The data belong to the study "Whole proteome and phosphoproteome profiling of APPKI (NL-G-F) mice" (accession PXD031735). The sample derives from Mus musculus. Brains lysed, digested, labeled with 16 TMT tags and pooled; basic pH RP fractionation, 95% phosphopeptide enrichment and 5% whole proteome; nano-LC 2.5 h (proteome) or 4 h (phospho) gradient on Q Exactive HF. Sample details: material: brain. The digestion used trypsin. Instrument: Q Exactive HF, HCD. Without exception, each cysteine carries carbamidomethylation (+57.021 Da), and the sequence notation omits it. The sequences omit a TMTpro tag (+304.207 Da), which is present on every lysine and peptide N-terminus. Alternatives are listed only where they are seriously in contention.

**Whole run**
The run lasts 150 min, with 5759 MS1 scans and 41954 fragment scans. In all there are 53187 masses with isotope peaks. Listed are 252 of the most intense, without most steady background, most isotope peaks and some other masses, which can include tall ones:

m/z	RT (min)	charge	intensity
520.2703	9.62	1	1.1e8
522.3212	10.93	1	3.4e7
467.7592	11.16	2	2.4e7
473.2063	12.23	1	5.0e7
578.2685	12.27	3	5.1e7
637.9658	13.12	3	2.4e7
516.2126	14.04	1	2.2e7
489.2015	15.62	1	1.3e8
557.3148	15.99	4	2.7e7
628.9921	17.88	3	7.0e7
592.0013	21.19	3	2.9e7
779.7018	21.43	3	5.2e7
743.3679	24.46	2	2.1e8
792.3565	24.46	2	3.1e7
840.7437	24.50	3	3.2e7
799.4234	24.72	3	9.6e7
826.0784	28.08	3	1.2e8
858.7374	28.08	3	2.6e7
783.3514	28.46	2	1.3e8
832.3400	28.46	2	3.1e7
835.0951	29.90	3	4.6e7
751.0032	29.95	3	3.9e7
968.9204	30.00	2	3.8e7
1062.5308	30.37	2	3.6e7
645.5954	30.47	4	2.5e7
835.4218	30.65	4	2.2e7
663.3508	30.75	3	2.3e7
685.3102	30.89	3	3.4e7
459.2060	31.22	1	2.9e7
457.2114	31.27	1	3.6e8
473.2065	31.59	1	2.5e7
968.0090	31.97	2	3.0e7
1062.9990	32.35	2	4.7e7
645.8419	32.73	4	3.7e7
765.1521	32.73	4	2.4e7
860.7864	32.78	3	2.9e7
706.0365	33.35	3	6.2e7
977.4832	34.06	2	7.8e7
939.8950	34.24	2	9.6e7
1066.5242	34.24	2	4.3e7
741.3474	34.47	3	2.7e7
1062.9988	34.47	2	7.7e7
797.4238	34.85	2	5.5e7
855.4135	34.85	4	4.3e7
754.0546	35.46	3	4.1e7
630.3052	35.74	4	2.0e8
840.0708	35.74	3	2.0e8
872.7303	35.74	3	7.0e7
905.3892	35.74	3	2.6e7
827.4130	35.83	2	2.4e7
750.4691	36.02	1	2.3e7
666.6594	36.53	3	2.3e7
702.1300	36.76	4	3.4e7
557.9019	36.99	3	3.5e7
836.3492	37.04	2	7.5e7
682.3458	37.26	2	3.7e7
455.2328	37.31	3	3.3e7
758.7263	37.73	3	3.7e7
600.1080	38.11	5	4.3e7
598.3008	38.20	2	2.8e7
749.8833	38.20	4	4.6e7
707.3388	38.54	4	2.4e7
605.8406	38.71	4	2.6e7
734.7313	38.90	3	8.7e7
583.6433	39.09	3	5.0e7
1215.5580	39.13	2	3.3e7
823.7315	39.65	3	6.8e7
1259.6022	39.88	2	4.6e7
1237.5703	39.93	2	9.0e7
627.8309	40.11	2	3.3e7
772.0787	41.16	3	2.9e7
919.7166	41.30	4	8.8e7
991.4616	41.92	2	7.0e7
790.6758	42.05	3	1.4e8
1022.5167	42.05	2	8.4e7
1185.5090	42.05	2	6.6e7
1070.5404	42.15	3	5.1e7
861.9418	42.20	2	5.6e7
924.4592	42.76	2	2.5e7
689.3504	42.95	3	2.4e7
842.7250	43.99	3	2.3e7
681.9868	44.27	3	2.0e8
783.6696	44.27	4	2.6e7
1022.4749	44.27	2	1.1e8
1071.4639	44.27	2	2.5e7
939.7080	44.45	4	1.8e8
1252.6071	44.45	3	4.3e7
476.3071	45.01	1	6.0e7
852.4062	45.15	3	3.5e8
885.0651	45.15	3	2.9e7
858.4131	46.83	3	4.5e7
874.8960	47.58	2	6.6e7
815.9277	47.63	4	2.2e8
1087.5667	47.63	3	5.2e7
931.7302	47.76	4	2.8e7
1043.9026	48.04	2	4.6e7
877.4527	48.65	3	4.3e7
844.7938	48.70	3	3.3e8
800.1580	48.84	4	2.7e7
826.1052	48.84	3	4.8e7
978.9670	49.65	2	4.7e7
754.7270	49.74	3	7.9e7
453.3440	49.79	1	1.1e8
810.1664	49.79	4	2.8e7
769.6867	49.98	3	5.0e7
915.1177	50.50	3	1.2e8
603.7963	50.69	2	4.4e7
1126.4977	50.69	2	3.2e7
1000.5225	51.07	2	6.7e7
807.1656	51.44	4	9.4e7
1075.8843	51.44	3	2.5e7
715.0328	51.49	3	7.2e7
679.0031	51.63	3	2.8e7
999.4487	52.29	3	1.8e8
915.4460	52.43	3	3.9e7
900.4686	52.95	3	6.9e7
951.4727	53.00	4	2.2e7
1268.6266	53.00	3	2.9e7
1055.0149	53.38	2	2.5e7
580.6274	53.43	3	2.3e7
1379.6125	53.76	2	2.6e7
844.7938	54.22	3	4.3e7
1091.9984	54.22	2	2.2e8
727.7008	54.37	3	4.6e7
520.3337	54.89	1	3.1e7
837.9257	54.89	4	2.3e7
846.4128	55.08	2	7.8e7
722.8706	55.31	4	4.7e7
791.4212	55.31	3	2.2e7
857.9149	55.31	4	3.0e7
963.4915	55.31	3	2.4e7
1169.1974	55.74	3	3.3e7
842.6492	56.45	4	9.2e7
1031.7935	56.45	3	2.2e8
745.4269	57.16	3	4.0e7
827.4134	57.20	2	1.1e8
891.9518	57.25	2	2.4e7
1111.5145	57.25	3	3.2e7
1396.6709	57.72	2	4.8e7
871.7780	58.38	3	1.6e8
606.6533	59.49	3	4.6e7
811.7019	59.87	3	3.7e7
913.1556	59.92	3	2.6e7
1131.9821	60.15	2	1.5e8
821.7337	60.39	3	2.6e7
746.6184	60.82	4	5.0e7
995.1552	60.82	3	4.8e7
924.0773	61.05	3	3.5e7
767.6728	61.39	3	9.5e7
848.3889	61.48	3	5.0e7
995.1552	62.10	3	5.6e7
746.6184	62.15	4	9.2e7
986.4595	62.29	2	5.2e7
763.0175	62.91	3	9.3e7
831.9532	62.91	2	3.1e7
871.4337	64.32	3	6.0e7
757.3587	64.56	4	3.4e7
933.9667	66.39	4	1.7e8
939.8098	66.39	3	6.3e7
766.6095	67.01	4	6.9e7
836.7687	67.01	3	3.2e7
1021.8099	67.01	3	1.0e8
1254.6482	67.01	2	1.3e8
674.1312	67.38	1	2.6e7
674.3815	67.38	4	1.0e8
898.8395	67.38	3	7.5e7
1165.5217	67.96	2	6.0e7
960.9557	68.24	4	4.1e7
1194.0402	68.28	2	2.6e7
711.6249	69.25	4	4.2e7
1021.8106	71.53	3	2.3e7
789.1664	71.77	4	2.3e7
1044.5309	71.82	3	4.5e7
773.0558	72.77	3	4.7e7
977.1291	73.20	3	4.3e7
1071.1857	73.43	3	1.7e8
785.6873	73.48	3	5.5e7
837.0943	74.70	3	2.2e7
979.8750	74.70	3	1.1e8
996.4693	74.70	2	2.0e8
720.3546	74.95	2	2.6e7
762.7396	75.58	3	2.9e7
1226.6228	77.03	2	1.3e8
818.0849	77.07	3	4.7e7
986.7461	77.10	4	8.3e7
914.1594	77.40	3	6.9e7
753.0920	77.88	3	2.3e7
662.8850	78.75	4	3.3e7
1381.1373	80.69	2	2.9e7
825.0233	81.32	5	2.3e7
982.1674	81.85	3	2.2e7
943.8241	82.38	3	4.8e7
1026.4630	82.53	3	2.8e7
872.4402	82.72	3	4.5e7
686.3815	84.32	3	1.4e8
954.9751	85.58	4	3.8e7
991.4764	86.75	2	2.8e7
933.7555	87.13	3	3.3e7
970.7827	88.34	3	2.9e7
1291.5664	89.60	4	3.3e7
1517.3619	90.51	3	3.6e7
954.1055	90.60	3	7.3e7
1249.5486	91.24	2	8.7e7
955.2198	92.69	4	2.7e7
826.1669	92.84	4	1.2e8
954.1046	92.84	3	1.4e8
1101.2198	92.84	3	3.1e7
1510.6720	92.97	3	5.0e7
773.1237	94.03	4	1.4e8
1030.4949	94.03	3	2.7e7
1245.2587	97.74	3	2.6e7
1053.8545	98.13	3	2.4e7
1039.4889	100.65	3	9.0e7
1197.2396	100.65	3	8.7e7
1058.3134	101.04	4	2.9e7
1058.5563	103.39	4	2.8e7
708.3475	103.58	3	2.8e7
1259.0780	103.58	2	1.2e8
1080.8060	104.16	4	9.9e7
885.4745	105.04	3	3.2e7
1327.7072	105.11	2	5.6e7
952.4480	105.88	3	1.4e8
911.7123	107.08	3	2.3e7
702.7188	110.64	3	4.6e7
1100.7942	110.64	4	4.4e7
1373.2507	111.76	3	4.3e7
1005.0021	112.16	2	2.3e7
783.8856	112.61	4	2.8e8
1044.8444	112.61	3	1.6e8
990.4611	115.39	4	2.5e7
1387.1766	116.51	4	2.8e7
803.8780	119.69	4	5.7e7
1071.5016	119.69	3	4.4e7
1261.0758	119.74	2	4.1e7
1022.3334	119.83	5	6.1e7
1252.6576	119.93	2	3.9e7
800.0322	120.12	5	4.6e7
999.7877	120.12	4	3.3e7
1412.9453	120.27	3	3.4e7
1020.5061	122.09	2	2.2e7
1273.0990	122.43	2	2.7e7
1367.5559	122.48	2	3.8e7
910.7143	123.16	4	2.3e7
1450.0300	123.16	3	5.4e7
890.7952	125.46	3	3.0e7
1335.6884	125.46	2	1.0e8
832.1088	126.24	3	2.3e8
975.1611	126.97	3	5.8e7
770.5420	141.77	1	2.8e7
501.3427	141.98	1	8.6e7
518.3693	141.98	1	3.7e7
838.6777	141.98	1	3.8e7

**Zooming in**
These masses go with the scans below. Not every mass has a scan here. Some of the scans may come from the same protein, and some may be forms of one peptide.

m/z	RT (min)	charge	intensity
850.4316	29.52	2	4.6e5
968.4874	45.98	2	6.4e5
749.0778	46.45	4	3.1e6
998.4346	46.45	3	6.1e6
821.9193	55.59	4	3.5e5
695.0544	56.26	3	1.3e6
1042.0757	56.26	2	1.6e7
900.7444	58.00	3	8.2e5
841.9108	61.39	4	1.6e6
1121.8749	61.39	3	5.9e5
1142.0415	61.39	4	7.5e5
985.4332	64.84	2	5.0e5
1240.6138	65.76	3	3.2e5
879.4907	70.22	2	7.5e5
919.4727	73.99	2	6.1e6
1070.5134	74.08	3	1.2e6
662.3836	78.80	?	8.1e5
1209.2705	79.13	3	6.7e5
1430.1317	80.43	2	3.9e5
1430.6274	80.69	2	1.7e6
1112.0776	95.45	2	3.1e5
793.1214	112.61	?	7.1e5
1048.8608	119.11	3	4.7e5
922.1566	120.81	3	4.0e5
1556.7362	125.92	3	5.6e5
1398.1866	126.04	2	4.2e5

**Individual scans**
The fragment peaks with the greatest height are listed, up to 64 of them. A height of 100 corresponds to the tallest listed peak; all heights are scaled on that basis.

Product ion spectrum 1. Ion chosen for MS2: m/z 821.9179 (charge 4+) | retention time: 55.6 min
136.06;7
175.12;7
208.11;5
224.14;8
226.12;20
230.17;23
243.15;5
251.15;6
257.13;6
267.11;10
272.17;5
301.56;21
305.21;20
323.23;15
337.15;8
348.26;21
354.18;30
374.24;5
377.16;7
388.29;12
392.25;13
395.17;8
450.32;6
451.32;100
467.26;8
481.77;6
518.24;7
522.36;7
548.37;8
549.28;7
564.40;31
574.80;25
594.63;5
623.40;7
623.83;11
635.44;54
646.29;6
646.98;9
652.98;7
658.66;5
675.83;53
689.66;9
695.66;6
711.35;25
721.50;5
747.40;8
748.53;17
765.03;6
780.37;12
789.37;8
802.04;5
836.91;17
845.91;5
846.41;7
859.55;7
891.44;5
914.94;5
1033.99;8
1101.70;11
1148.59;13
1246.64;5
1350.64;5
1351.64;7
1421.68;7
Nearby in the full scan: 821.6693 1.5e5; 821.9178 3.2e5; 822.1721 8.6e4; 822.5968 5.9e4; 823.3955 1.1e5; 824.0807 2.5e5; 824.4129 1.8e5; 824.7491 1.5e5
Best candidate: RSESPTADSDASS[Phospho]LHEQPQQIAIK as its M+1 isotope
Confidence: weak, 60%
Lower-ranked matches: RSESPTADSDAS[Phospho]SLHEQPQQIAIK as its M+1 isotope - very weak, 30%
The site of the modification is ambiguous.
Peak labels (best match):
451.32,y(1)
635.44,y(3)
675.83,b(10)++
564.40,y(2)
354.18,internal-QPQ
574.80,b(8)++
711.35,b(11)++
226.12,internal-QP
305.21,tag ion
748.53,y(4)
1148.59,b(8)
1101.70,y(7)
267.11,internal-HE
747.40,b(4)-NH3
789.37,b(13)-H3PO4++
395.17,internal-HEQ
467.26,internal-PQQI
377.16,internal-HEQ-H2O
846.41,b(14)-H3PO4++ isotope
1421.68,b(11)
859.55,y(5)-NH3
1351.64,b(10) isotope
481.77,b(6)++
251.15,internal-LH
257.13,internal-QQ
1350.64,b(10)
845.91,b(14)-H3PO4++

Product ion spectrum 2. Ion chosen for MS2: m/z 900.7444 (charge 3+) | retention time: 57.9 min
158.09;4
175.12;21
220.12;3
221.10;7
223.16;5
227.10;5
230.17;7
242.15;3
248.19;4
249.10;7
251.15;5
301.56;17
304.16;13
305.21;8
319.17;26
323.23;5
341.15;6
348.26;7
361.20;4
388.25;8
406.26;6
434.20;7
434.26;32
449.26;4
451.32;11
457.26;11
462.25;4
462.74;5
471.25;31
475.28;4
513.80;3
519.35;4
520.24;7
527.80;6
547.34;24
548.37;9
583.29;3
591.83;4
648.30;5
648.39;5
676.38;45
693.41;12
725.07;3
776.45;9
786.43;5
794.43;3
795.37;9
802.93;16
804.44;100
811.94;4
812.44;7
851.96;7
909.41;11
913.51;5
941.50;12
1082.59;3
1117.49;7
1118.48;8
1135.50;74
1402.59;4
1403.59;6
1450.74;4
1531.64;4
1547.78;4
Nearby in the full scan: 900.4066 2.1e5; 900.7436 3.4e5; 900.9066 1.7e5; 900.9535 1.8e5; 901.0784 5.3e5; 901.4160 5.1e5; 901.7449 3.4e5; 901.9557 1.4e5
Best candidate: ELEQHIQTS[Phospho]DPENFQSEER
Confidence: moderate, 65%
Lower-ranked matches: ELEQHIQT[Phospho]SDPENFQSEER - very weak, 30%
The site of the modification is ambiguous.
Peak labels (best match):
804.44,b(4)
1135.50,y(9)
676.38,b(3)
434.26,b(1)
471.25,b(5)++
547.34,b(2)
175.12,y(1)
304.16,y(2)
941.50,b(5)
909.41,y(7)
776.45,a(4)
795.37,y(6)
1118.48,y(9)-NH3
305.21,tag ion
520.24,y(4)
1117.49,y(9)-H2O
341.15,internal-PEN
527.80,b(6)++
406.26,a(1)
913.51,a(5)
251.15,internal-HI
227.10,internal-PE
648.39,a(3)
223.16,internal-HI-CO
462.74,b(5)-NH3++
786.43,b(4)-H2O
648.30,y(5)
519.35,a(2)
462.25,b(5)-H2O++
591.83,b(7)++
158.09,y(1)-NH3
242.15,internal-IQ

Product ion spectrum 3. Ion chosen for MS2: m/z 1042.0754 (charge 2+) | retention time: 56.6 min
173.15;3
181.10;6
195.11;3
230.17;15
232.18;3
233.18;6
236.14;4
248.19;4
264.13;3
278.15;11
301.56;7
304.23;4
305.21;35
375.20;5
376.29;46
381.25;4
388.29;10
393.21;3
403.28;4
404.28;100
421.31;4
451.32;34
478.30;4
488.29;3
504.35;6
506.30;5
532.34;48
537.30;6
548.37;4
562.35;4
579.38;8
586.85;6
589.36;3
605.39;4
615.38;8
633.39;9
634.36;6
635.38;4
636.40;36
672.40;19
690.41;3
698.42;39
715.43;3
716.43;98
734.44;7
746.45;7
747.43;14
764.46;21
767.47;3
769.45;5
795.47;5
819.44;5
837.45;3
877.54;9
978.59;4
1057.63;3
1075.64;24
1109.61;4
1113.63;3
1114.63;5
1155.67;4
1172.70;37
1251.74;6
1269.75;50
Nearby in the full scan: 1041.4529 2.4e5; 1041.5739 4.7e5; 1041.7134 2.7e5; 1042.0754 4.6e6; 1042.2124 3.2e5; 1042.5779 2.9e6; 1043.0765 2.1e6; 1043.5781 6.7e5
Best candidate: VQTT[Phospho]PPPTIQGQK
Confidence: very strong, 98%
Lower-ranked matches: none
Peak labels:
404.28,b(1)
716.43,b(4)-H3PO4
1269.75,y(9)
532.34,b(2)
376.29,a(1)
1172.70,y(8)
636.40,y(3)
305.21,tag ion
451.32,y(1)
1075.64,y(7)
764.46,y(4)
747.43,y(4)-NH3
877.54,y(5)
633.39,b(3)
579.38,y(2)
615.38,b(3)-H2O
746.45,y(4)-H2O
1251.74,y(9)-H2O
634.36,internal-PPPTIQ
586.85,y(8)++
537.30,internal-PPTIQ
504.35,a(2)
506.30,internal-PPPTI
635.38,y(9)++
978.59,y(6)
562.35,y(2)-NH3
1155.67,y(8)-NH3
605.39,a(3)
393.21,internal-PPPT
1057.63,y(7)-H2O
195.11,internal-PP

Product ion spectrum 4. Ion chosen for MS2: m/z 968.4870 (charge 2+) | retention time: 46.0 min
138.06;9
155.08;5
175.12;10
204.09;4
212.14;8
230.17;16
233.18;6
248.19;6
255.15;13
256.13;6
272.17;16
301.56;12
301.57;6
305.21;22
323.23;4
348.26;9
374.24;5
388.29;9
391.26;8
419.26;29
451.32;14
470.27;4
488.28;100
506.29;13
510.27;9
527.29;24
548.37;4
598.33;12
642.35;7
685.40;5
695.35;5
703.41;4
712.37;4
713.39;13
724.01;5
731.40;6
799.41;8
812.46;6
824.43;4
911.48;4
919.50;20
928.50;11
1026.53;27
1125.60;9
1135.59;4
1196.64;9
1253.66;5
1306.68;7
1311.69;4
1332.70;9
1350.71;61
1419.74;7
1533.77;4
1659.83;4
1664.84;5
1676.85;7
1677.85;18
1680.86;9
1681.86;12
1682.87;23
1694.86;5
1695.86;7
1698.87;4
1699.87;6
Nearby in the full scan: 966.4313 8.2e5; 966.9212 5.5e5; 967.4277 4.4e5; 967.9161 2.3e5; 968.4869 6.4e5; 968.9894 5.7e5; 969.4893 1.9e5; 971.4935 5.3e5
Best candidate: NS[Phospho]PGAVGGLSNAPGTPR
Confidence: very strong, 99%
Lower-ranked matches: none
Peak labels:
488.28,b(2)-H3PO4
1350.71,y(15)
419.26,b(1)
1026.53,y(11)
527.29,y(5)
305.21,tag ion
919.50,precursor-H3PO4++
272.17,y(2)
255.15,y(2)-NH3
713.39,b(5)-H3PO4
598.33,y(6)
175.12,y(1)
1125.60,y(12)
510.27,y(5)-NH3
1196.64,y(13)
1332.70,y(15)-H2O
391.26,a(1)
799.41,y(8)
642.35,b(4)-H3PO4
1419.74,y(16)-H3PO4
256.13,internal-PGT
812.46,b(6)-H3PO4
1253.66,y(14)
155.08,internal-PG
695.35,y(7)-NH3
1311.69,b(12)-H3PO4
712.37,y(7)

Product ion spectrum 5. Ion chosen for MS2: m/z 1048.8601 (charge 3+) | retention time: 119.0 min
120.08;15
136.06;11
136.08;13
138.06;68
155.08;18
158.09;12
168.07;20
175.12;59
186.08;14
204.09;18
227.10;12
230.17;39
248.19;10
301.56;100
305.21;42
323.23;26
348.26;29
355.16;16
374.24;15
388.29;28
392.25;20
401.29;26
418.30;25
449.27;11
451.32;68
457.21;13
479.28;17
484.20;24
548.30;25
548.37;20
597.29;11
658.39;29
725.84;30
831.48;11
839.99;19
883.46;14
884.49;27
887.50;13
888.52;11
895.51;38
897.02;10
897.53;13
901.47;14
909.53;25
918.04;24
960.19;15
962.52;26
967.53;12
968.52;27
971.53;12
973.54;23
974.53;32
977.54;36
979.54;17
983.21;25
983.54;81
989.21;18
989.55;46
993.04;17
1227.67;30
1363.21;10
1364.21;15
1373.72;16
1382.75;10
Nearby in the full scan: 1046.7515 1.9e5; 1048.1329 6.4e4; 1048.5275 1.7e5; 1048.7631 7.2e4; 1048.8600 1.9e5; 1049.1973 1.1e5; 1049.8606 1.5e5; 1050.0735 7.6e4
Best candidate: no peptide assigned

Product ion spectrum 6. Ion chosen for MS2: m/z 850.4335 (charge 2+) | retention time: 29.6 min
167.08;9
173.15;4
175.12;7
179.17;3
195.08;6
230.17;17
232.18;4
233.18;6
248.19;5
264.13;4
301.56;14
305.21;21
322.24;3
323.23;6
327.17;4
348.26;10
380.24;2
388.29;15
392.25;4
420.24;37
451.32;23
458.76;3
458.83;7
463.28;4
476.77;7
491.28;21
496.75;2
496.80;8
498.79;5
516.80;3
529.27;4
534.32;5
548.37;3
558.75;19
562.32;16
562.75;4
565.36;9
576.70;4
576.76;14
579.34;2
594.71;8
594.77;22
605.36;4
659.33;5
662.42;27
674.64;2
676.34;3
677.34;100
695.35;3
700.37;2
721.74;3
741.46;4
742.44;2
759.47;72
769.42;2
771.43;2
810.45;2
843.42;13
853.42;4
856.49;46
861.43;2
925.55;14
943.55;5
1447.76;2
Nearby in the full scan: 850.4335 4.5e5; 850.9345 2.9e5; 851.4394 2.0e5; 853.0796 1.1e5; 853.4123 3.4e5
Best candidate: DAADPS[Phospho]PPNK
Confidence: very strong, 99%
Lower-ranked matches: none
Peak labels:
677.34,b(4)
759.47,y(4)
420.24,b(1)
662.42,y(3)
451.32,y(1)
305.21,tag ion
491.28,b(2)
562.32,b(3)
925.55,y(6)-H3PO4
843.42,b(6)-H3PO4
565.36,y(2)
659.33,b(4)-H2O
534.32,a(3)
392.25,a(1)
741.46,y(4)-H2O
463.28,a(2)
742.44,y(4)-NH3

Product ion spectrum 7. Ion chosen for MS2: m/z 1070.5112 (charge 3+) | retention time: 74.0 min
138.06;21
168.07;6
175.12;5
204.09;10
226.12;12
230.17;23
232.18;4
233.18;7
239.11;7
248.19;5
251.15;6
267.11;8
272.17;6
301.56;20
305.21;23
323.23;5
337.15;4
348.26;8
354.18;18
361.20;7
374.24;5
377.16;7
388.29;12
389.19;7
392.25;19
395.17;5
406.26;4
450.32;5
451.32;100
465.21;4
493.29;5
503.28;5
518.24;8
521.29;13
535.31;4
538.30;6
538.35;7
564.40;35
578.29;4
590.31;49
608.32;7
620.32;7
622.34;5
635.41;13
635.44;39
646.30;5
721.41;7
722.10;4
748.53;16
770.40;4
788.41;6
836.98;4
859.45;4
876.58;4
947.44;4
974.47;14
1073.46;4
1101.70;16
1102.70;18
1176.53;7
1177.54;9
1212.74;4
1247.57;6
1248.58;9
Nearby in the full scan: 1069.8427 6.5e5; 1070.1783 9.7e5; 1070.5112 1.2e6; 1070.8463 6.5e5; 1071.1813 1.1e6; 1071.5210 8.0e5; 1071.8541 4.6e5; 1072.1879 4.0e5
Best candidate: SES[Phospho]PTADSDASS[Phospho]LHEQPQQIAIK as its M+2 isotope
Confidence: very weak, 30%
Lower-ranked matches: SESPT[Phospho]ADSDASS[Phospho]LHEQPQQIAIK as its M+2 isotope - very weak, 25%; SES[Phospho]PTADSDAS[Phospho]SLHEQPQQIAIK as its M+2 isotope - very weak, 20%; SESPT[Phospho]ADSDAS[Phospho]SLHEQPQQIAIK as its M+2 isotope - very weak, 20%
The site of the modification is ambiguous.
Peak labels (best match):
451.32,y(1)
590.31,b(3)-H3PO4
635.44,y(3)
564.40,y(2)
305.21,tag ion
392.25,b(1)
354.18,internal-QPQ
1102.70,y(7) isotope
748.53,y(4)
1101.70,y(7)
974.47,b(7)-H3PO4
521.29,b(2)
226.12,internal-QP
1177.54,b(9)-H3PO4 isotope
1248.58,b(10)-H3PO4 isotope
267.11,internal-HE
377.16,internal-HEQ-H2O
1176.53,b(9)-H3PO4
239.11,internal-HE-CO
1247.57,b(10)-H3PO4
538.30,internal-PQQIA
788.41,b(5)-H3PO4
251.15,internal-LH
395.17,internal-HEQ
493.29,a(2)
503.28,b(2)-H2O
876.58,y(5)
859.45,b(6)-H3PO4

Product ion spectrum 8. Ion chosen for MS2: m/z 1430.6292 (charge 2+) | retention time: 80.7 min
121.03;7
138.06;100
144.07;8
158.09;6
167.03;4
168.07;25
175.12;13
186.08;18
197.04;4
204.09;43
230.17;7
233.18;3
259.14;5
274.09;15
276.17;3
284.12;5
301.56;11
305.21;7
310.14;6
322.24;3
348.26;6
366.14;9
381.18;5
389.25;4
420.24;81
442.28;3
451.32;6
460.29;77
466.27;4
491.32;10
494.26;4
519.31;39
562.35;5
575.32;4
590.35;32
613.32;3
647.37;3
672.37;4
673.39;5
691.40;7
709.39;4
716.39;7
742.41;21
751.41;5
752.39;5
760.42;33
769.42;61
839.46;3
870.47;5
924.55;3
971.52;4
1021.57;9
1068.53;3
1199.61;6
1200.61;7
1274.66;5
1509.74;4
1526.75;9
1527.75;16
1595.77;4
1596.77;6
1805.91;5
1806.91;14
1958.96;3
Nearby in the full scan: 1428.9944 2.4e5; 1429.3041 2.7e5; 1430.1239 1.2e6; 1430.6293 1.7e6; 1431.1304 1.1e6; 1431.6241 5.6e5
Best candidate: DSLFT[Phospho]PEDS[Phospho]GFCSLSWDK as its M+1 isotope
Confidence: very weak, 15%
Lower-ranked matches: ECT[Phospho]PWADAECEEIPGRWITR - very weak, 10%; DSLFT[Phospho]PEDSGFCS[Phospho]LSWDK as its M+1 isotope - very weak, 5%
Peak labels (best match):
420.24,b(1)
1021.57,y(6)-H2O
305.21,tag ion
1200.61,y(7) isotope
451.32,y(1)
1199.61,y(7)
839.46,y(4)

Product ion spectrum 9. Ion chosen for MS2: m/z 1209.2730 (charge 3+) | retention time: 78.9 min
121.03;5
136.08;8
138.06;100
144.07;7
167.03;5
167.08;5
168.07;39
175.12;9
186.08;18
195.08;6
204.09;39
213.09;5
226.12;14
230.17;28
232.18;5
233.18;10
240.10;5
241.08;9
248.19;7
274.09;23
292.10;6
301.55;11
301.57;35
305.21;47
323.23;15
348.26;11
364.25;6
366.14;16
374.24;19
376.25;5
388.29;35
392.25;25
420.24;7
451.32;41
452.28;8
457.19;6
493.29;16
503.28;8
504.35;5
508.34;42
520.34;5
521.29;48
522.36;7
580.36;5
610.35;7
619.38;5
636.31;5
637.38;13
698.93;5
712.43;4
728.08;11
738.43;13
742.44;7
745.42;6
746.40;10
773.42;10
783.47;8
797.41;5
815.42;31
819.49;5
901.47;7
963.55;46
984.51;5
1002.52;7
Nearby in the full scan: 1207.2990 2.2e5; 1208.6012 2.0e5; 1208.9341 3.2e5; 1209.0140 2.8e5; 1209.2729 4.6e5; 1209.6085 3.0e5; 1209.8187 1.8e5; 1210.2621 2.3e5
Best candidate: SEPQS[Phospho]PTEELSEAENESKPQTEGK as its M+2 isotope
Confidence: strong, 85%
Lower-ranked matches: none
Peak labels:
521.29,b(2)
305.21,tag ion
963.55,y(6)
508.34,y(2)
451.32,y(1)
815.42,b(5)-H3PO4
392.25,b(1)
493.29,a(2)
738.43,y(4)
637.38,y(3)
746.40,b(4)
503.28,b(2)-H2O
457.19,internal-PTEE
364.25,a(1)
619.38,y(3)-H2O

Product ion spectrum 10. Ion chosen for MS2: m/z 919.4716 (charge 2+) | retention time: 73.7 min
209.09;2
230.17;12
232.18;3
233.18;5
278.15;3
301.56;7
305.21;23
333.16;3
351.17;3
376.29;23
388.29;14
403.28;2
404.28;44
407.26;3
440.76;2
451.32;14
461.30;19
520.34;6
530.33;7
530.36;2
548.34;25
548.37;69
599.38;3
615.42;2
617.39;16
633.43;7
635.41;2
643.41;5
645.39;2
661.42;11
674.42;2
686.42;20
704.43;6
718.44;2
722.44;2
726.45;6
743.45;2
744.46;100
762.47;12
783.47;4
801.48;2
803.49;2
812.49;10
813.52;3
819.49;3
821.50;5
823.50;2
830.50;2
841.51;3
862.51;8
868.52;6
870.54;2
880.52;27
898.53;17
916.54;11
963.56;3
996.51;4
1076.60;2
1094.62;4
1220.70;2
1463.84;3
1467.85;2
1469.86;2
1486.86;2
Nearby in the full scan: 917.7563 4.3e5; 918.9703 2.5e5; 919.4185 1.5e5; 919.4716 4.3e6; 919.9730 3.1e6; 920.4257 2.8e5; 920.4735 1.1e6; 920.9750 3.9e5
Best candidate: VGSLT[Phospho]PPSS[Phospho]PK
Confidence: moderate, 65%
Lower-ranked matches: VGSLT[Phospho]PPS[Phospho]SPK - very weak, 35%
The site of the modification is ambiguous.
Peak labels (best match):
744.46,b(5)-H3PO4
548.37,y(2)
404.28,b(1)
548.34,b(3)
376.29,a(1)
305.21,tag ion
461.30,b(2)
898.53,y(6)-H3PO4
617.39,y(3)-H3PO4
451.32,y(1)
661.42,b(4)
530.33,b(3)-H2O
633.43,a(4)
520.34,a(3)
704.43,y(4)-H3PO4
643.41,b(4)-H2O
996.51,y(6)
841.51,b(6)-H3PO4
530.36,y(2)-H2O
801.48,y(5)-H3PO4

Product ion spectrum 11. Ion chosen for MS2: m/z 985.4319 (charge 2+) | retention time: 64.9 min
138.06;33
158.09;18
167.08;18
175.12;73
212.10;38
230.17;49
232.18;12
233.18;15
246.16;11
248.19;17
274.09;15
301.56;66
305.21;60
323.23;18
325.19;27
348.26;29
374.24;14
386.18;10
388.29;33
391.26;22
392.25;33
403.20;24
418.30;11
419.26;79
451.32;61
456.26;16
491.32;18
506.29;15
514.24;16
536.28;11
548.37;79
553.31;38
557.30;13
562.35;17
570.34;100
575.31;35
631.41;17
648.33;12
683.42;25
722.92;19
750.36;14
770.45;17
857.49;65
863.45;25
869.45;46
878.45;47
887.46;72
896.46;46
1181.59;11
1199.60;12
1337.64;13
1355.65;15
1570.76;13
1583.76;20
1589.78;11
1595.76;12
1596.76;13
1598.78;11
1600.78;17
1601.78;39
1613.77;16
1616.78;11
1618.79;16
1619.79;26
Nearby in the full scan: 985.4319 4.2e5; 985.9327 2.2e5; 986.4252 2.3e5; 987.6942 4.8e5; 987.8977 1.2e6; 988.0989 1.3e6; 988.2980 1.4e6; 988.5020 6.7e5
Best candidate: NSS[Phospho]GSS[Phospho]ESSLPNLAR
Confidence: weak, 50%
Lower-ranked matches: NSS[Phospho]GS[Phospho]SESSLPNLAR - weak, 45%
The site of the modification is ambiguous.
Peak labels (best match):
570.34,y(5)
419.26,b(1)
175.12,y(1)
857.49,y(8)
305.21,tag ion
553.31,y(5)-NH3
575.31,b(3)-H3PO4
325.19,internal-LPN
683.42,y(6)
391.26,a(1)
158.09,y(1)-NH3
770.45,y(7)
456.26,y(4)-NH3
506.29,b(2)
1199.60,y(12)-H3PO4
246.16,y(2)

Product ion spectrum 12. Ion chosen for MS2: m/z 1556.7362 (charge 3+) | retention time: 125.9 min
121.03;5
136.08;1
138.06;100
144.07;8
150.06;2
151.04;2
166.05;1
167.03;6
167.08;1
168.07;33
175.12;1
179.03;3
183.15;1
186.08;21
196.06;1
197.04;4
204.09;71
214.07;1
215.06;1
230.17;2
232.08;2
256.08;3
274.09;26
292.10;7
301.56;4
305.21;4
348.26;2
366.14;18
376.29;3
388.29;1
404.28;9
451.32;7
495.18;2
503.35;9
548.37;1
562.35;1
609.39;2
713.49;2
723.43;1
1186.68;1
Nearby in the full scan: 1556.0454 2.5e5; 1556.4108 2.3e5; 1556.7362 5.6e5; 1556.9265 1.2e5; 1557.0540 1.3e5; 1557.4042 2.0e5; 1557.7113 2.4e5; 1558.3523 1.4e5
Best candidate: no peptide assigned

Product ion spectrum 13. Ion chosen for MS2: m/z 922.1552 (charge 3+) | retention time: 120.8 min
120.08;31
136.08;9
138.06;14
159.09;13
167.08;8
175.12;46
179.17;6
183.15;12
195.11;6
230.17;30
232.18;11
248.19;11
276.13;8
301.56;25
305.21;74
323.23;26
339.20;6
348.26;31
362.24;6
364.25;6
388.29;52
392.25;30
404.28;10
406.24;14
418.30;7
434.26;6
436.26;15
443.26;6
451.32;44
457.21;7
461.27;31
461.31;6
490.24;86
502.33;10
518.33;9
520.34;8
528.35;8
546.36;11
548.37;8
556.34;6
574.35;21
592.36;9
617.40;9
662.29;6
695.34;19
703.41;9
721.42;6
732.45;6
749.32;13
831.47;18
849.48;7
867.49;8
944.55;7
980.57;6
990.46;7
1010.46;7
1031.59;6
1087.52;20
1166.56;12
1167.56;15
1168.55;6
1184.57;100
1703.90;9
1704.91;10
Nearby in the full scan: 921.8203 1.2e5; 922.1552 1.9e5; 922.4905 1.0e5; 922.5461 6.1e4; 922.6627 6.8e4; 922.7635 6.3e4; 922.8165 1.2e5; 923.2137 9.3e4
Best candidate: SSIFQIS[Phospho]KPPLQSGDWER as its M+1 isotope
Confidence: strong, 90%
Lower-ranked matches: SS[Phospho]IFQISKPPLQSGDWER as its M+1 isotope - very weak, 5%
The site of the modification is ambiguous.
Peak labels (best match):
1184.57,y(10)
490.24,y(3)
305.21,tag ion
175.12,y(1)
461.27,b(2)-H2O
120.08,immonium F
392.25,b(1)
574.35,b(3)-H2O
1087.52,y(9)
1167.56,y(10)-H2O isotope
436.26,internal-PPLQ
749.32,y(6)
159.09,immonium W
1166.56,y(10)-H2O
592.36,b(3)
867.49,b(5)
276.13,internal-FQ
849.48,b(5)-H2O
990.46,y(8)
364.25,a(1)
721.42,b(4)-H2O
662.29,y(5)
195.11,internal-PP
339.20,internal-PLQ
980.57,b(6)

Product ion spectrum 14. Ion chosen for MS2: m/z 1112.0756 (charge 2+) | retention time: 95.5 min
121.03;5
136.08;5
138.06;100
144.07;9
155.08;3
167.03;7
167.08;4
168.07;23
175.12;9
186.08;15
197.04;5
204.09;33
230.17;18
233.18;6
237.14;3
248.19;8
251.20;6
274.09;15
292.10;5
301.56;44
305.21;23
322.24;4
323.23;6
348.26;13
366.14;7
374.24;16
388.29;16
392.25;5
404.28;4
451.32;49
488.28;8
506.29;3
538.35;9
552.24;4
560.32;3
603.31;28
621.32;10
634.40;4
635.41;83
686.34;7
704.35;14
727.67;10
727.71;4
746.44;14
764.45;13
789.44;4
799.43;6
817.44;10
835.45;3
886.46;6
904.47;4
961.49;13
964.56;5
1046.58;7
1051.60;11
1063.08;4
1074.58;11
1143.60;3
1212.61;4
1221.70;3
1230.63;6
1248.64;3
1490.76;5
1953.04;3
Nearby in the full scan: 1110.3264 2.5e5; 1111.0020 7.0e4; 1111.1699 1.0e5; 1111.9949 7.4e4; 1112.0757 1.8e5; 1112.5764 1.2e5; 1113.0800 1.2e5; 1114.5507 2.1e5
Best candidate: SNDTLS[Phospho]GISSIEPSK
Confidence: moderate, 65%
Lower-ranked matches: SNDT[Phospho]LSGISSIEPSK - very weak, 35%
The site of the modification is ambiguous.
Peak labels (best match):
635.41,y(3)
451.32,y(1)
603.31,b(3)-H2O
305.21,tag ion
746.44,y(4)-H2O
704.35,b(4)-H2O
961.49,b(7)-H3PO4
764.45,y(4)
1051.60,y(7)
1074.58,b(8)-H3PO4
817.44,b(5)-H2O
621.32,b(3)
538.35,y(2)
488.28,b(2)-H2O
686.34,y(10)-NH3++
1490.76,b(12)-H3PO4
392.25,b(1)
964.56,y(6)
904.47,b(6)-H3PO4
1063.08,precursor-H3PO4++
1221.70,y(9)
1248.64,b(10)-H3PO4
835.45,b(5)
506.29,b(2)

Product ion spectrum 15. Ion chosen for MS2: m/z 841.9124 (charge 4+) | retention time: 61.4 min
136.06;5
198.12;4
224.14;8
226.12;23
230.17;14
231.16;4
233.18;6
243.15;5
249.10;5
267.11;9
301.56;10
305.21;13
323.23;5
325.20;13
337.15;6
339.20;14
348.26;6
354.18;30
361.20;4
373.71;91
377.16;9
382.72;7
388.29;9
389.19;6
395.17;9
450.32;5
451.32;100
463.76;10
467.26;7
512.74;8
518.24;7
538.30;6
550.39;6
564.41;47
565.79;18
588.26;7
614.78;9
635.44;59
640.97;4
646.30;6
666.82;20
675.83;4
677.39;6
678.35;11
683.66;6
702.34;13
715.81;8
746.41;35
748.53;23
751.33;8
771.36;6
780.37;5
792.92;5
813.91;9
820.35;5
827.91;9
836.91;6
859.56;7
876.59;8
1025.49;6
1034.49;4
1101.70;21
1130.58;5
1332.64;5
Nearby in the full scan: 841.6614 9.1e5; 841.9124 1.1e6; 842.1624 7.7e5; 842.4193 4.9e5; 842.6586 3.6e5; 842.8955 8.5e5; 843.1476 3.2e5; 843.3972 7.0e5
Best candidate: RSES[Phospho]PTADSDASS[Phospho]LHEQPQQIAIK as its M+1 isotope
Confidence: weak, 55%
Lower-ranked matches: RSES[Phospho]PTADSDAS[Phospho]SLHEQPQQIAIK as its M+1 isotope - weak, 40%
The site of the modification is ambiguous.
Peak labels (best match):
451.32,y(1)
373.71,b(4)-H3PO4++
635.44,y(3)
564.41,y(2)
746.41,b(4)-H3PO4
354.18,internal-QPQ
748.53,y(4)
226.12,internal-QP
1101.70,y(7)
666.82,b(10)-H3PO4++
565.79,b(8)-H3PO4++
339.20,b(3)++
305.21,tag ion
702.34,b(11)-H3PO4++
614.78,b(8)++
377.16,internal-HEQ-H2O
267.11,internal-HE
395.17,internal-HEQ
512.74,b(6)-H2O++
751.33,b(11)++
715.81,b(10)++
876.59,y(5)
467.26,internal-PQQI
859.56,y(5)-NH3
677.39,b(3)
538.30,internal-PQQIA
1130.58,b(8)-H3PO4
249.10,internal-HE-H2O
1332.64,b(10)-H3PO4
198.12,internal-QP-CO
231.16,b(1)++

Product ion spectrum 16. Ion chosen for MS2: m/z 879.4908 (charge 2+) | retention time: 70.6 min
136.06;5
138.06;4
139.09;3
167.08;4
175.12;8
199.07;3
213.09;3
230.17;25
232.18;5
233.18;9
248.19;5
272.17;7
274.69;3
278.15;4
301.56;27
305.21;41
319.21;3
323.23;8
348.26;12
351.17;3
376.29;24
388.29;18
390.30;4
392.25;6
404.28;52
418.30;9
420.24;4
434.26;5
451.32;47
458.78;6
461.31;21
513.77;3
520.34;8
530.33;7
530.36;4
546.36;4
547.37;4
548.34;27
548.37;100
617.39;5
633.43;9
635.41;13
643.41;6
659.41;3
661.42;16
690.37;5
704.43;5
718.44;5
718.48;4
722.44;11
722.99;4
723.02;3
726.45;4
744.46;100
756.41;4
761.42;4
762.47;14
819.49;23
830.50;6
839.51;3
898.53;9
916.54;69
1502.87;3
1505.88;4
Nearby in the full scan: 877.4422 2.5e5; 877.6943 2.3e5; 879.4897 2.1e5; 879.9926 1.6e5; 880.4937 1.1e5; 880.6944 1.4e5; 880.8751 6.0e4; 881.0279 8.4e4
Best candidate: VGSLT[Phospho]PPSSPK
Confidence: very strong, 99%
Lower-ranked matches: none
Peak labels:
744.46,b(5)-H3PO4
548.37,y(2)
916.54,y(6)
404.28,b(1)
451.32,y(1)
305.21,tag ion
548.34,b(3)
376.29,a(1)
819.49,y(5)
461.31,b(2)
661.42,b(4)
635.41,y(3)
722.44,y(4)
898.53,y(6)-H2O
633.43,a(4)
520.34,a(3)
530.33,b(3)-H2O
830.50,precursor-H3PO4++
643.41,b(4)-H2O
458.78,y(6)++
704.43,y(4)-H2O
617.39,y(3)-H2O
530.36,y(2)-H2O

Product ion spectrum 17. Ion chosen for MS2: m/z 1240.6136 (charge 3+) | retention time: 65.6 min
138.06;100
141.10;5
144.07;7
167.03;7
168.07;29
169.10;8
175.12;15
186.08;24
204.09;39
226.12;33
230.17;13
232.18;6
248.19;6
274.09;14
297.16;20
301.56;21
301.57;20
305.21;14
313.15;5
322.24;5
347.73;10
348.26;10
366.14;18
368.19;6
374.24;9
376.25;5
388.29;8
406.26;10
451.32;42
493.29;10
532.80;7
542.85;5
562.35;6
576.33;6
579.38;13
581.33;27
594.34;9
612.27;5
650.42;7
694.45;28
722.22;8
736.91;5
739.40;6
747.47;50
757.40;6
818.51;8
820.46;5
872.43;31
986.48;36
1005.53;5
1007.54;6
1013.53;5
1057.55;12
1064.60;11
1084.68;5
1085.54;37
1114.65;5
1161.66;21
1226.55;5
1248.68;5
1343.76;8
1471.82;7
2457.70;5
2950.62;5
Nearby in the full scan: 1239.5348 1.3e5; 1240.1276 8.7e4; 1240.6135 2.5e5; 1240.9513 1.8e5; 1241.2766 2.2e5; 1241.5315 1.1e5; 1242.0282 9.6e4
Best candidate: TSTYDNVPTSPQSQGNPAGALS[Phospho]PPASDSKR as its M+1 isotope
Confidence: very strong, 98%
Lower-ranked matches: none
Peak labels:
1085.54,b(7)
986.48,b(6)
226.12,internal-PAG
872.43,b(5)
694.45,y(3)
581.33,y(8)++
1161.66,y(8)
297.16,internal-PAGA
175.12,y(1)
305.21,tag ion
1057.55,a(7)
1064.60,y(7)
347.73,y(3)++
406.26,b(1)
493.29,b(2)
594.34,b(3)
1343.76,y(10)-H3PO4
1471.82,y(12)-H3PO4
532.80,y(7)++
576.33,b(3)-H2O
739.40,b(4)-H2O
757.40,b(4)
612.27,internal-PQSQGN
1013.53,y(18)-H3PO4++
820.46,y(14)-H3PO4++
313.15,internal-SPQ

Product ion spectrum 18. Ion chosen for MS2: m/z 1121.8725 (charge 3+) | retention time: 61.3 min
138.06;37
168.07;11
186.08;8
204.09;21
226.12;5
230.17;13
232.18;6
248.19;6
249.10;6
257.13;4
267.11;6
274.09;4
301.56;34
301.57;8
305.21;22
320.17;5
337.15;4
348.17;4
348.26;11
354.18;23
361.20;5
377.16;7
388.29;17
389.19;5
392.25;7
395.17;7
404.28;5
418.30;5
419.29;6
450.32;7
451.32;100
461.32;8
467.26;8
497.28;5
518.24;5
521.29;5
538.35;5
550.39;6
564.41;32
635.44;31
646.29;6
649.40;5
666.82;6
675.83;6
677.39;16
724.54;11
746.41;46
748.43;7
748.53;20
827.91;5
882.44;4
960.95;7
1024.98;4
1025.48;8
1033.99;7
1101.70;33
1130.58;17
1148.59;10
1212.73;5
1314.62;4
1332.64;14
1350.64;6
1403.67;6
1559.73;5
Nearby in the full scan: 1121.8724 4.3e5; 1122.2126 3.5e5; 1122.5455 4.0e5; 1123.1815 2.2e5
Best candidate: RSES[Phospho]PTADSDAS[Phospho]SLHEQPQQIAIK
Confidence: very weak, 30%
Lower-ranked matches: RSES[Phospho]PTADSDASS[Phospho]LHEQPQQIAIK - very weak, 25%; RSESPTADSDAS[Phospho]S[Phospho]LHEQPQQIAIK - very weak, 15%; RSESPTADS[Phospho]DAS[Phospho]SLHEQPQQIAIK - very weak, 15%
The site of the modification is ambiguous.
Peak labels (best match):
451.32,y(1)
746.41,b(4)-H3PO4
1101.70,y(7)
564.41,y(2)
635.44,y(3)
354.18,internal-QPQ
305.21,tag ion
748.53,y(4)
1130.58,b(8)-H3PO4
677.39,b(3)
1332.64,b(10)-H3PO4
467.26,internal-PQQI
461.32,b(1)
395.17,internal-HEQ
748.43,y(10)++
377.16,internal-HEQ-H2O
267.11,internal-HE
1403.67,b(11)-H3PO4
666.82,b(10)-H3PO4++
249.10,internal-HE-H2O
1212.73,y(8)-NH3
226.12,internal-QP
649.40,a(3)
257.13,internal-QQ

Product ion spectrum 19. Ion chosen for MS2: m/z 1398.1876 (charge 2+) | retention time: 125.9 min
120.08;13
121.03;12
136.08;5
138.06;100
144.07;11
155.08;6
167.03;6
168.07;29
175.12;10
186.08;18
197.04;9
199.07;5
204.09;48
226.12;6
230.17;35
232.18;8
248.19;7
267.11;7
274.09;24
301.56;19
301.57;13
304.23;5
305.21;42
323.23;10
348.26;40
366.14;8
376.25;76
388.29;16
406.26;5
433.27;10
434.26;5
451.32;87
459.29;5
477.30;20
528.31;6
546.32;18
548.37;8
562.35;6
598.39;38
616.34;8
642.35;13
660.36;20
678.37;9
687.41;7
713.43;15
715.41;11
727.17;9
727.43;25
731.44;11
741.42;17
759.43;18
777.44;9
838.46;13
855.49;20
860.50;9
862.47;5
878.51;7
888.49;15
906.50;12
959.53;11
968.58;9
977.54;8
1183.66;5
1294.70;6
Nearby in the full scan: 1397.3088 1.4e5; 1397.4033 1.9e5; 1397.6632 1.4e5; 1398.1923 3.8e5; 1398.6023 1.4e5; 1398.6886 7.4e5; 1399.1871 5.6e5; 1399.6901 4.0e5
Best candidate: ATS[Phospho]NVFAM[Oxidation]FDQSQIQEFK
Confidence: very strong, 98%
Lower-ranked matches: none
Peak labels:
451.32,y(1)
376.25,b(1)
305.21,tag ion
348.26,a(1)
598.39,y(2)
727.43,y(3)
855.49,y(4)
477.30,b(2)
660.36,b(4)-H3PO4
759.43,b(5)-H3PO4
546.32,b(3)-H3PO4
120.08,immonium F
838.46,y(4)-NH3
906.50,b(6)-H3PO4
968.58,y(5)
977.54,b(7)-H3PO4
1294.70,y(8)-NH3
459.29,b(2)-H2O
1183.66,y(7)

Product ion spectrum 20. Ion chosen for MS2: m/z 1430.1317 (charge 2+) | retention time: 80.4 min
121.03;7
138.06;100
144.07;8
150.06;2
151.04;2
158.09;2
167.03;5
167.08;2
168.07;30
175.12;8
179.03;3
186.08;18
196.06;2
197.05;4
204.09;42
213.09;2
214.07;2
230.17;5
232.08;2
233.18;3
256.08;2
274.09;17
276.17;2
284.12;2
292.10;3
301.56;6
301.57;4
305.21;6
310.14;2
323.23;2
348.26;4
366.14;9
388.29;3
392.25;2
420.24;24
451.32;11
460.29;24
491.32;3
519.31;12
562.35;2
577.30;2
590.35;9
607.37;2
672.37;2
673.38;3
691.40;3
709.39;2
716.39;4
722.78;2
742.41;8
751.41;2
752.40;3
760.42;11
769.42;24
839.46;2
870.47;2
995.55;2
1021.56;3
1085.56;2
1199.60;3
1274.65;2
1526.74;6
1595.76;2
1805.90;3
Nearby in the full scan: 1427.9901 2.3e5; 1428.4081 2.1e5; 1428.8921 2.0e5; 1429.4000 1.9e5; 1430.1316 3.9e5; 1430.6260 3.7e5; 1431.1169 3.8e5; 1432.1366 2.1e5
Best candidate: DSLFT[Phospho]PEDS[Phospho]GFCSLSWDK
Confidence: very weak, 15%
Lower-ranked matches: DSLFT[Phospho]PEDSGFCS[Phospho]LSWDK - very weak, 10%
The site of the modification is ambiguous.
Peak labels (best match):
420.24,b(1)
451.32,y(1)
305.21,tag ion
1021.56,y(6)-H2O
1199.60,y(7)
392.25,a(1)
839.46,y(4)

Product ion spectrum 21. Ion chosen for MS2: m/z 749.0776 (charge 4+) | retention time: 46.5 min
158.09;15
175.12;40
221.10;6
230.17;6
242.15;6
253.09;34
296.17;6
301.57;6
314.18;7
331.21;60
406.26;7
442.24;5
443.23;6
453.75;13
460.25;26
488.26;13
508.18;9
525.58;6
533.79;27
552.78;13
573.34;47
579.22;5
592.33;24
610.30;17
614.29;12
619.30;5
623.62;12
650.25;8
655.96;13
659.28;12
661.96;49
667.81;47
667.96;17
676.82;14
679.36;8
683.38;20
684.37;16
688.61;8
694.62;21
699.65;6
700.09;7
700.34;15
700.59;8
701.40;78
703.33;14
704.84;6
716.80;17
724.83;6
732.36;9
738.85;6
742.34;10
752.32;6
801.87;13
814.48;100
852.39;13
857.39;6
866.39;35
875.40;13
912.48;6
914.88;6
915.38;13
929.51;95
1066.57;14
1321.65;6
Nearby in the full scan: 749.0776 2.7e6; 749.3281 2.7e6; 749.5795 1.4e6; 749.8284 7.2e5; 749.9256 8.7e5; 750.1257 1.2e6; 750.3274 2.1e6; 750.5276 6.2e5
Best candidate: TGESARS[Phospho]EDDAAS[Phospho]GEHDIQIEGVR
Confidence: very strong, 99%
Lower-ranked matches: none
Peak labels:
814.48,y(7)
929.51,y(8)
701.40,y(6)
331.21,y(3)
667.81,b(10)-H3PO4++
573.34,y(5)
175.12,y(1)
253.09,internal-HD
533.79,y(9)++
460.25,y(4)
592.33,b(3)
683.38,y(6)-H2O
610.30,b(9)-H3PO4++
716.80,b(10)++
684.37,y(6)-NH3
158.09,y(1)-NH3
1066.57,y(9)
703.33,b(11)-H3PO4++
488.26,b(7)-H3PO4++
453.75,b(6)++
915.38,b(15)-H3PO4++
552.78,b(8)-H3PO4++
659.28,b(9)++
732.36,y(14)-H3PO4++
679.36,b(4)
406.26,b(1)
314.18,y(3)-NH3
752.32,b(11)++
1321.65,y(12)-H3PO4
242.15,internal-IQ
738.85,b(12)-H3PO4++
443.23,y(4)-NH3
912.48,y(8)-NH3
442.24,y(4)-H2O

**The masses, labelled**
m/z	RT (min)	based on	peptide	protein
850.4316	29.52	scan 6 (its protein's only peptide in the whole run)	DAADPS[Phospho]PPNK	Wac (rests on one peptide)
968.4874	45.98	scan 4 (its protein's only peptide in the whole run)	NS[Phospho]PGAVGGLSNAPGTPR	Ssbp4 (rests on one peptide)
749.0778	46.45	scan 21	TGESARS[Phospho]EDDAAS[Phospho]GEHDIQIEGVR	Svop
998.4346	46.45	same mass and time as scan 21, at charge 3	TGESARS[Phospho]EDDAAS[Phospho]GEHDIQIEGVR	Svop
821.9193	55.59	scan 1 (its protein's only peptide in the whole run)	RSESPTADSDASS[Phospho]LHEQPQQIAIK as its M+1 isotope (site uncertain)	Mfap3l (rests on one peptide)
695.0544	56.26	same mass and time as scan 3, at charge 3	VQTT[Phospho]PPPTIQGQK	Aak1
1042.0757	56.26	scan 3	VQTT[Phospho]PPPTIQGQK	Aak1
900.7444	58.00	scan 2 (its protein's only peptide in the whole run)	ELEQHIQTS[Phospho]DPENFQSEER (site uncertain)	Usp47 (rests on one peptide)
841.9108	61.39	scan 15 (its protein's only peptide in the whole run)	RSES[Phospho]PTADSDASS[Phospho]LHEQPQQIAIK as its M+1 isotope (site uncertain)	Mfap3l (rests on one peptide)
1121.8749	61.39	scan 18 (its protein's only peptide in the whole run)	RSES[Phospho]PTADSDAS[Phospho]SLHEQPQQIAIK (site uncertain)	Mfap3l (rests on one peptide)
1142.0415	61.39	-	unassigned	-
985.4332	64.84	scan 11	NSS[Phospho]GSS[Phospho]ESSLPNLAR (site uncertain)	Aak1
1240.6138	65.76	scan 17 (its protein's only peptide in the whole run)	TSTYDNVPTSPQSQGNPAGALS[Phospho]PPASDSKR as its M+1 isotope	Arhgap25 (rests on one peptide)
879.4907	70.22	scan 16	VGSLT[Phospho]PPSSPK	Aak1
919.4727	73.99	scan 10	VGSLT[Phospho]PPSS[Phospho]PK (site uncertain)	Aak1
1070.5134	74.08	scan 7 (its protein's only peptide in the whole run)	SES[Phospho]PTADSDASS[Phospho]LHEQPQQIAIK as its M+2 isotope (site uncertain)	Mfap3l (rests on one peptide)
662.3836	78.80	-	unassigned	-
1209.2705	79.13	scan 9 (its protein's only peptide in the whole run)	SEPQS[Phospho]PTEELSEAENESKPQTEGK as its M+2 isotope	Snx19 (rests on one peptide)
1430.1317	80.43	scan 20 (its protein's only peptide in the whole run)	DSLFT[Phospho]PEDS[Phospho]GFCSLSWDK (only a guess)	Fbxo43, if the peptide is right (rests on one peptide)
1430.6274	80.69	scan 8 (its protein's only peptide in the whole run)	DSLFT[Phospho]PEDS[Phospho]GFCSLSWDK as its M+1 isotope (only a guess)	Fbxo43, if the peptide is right (rests on one peptide)
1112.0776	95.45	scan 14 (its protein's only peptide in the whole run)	SNDTLS[Phospho]GISSIEPSK (site uncertain)	Miga2 (rests on one peptide)
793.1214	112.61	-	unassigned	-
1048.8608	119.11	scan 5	unassigned	-
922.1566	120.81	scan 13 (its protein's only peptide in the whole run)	SSIFQIS[Phospho]KPPLQSGDWER as its M+1 isotope (site uncertain)	Rgs7bp (rests on one peptide)
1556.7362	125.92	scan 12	unassigned	-
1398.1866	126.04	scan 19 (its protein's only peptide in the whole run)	ATS[Phospho]NVFAM[Oxidation]FDQSQIQEFK	Myl12b (or a close relative) (rests on one peptide)

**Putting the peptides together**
- Scans 1, 7, 15 and 18: 2 peptides of Microfibrillar-associated protein 3-like (Mfap3l, Q9D3X9). These scans cover residues 295-318 of its 409 residues.
- Scans 3, 10, 11 and 16: 3 peptides of AP2-associated protein kinase 1 (Aak1, Q3UHJ0). These scans cover residues 601-624 and 934-948 of its 959 residues.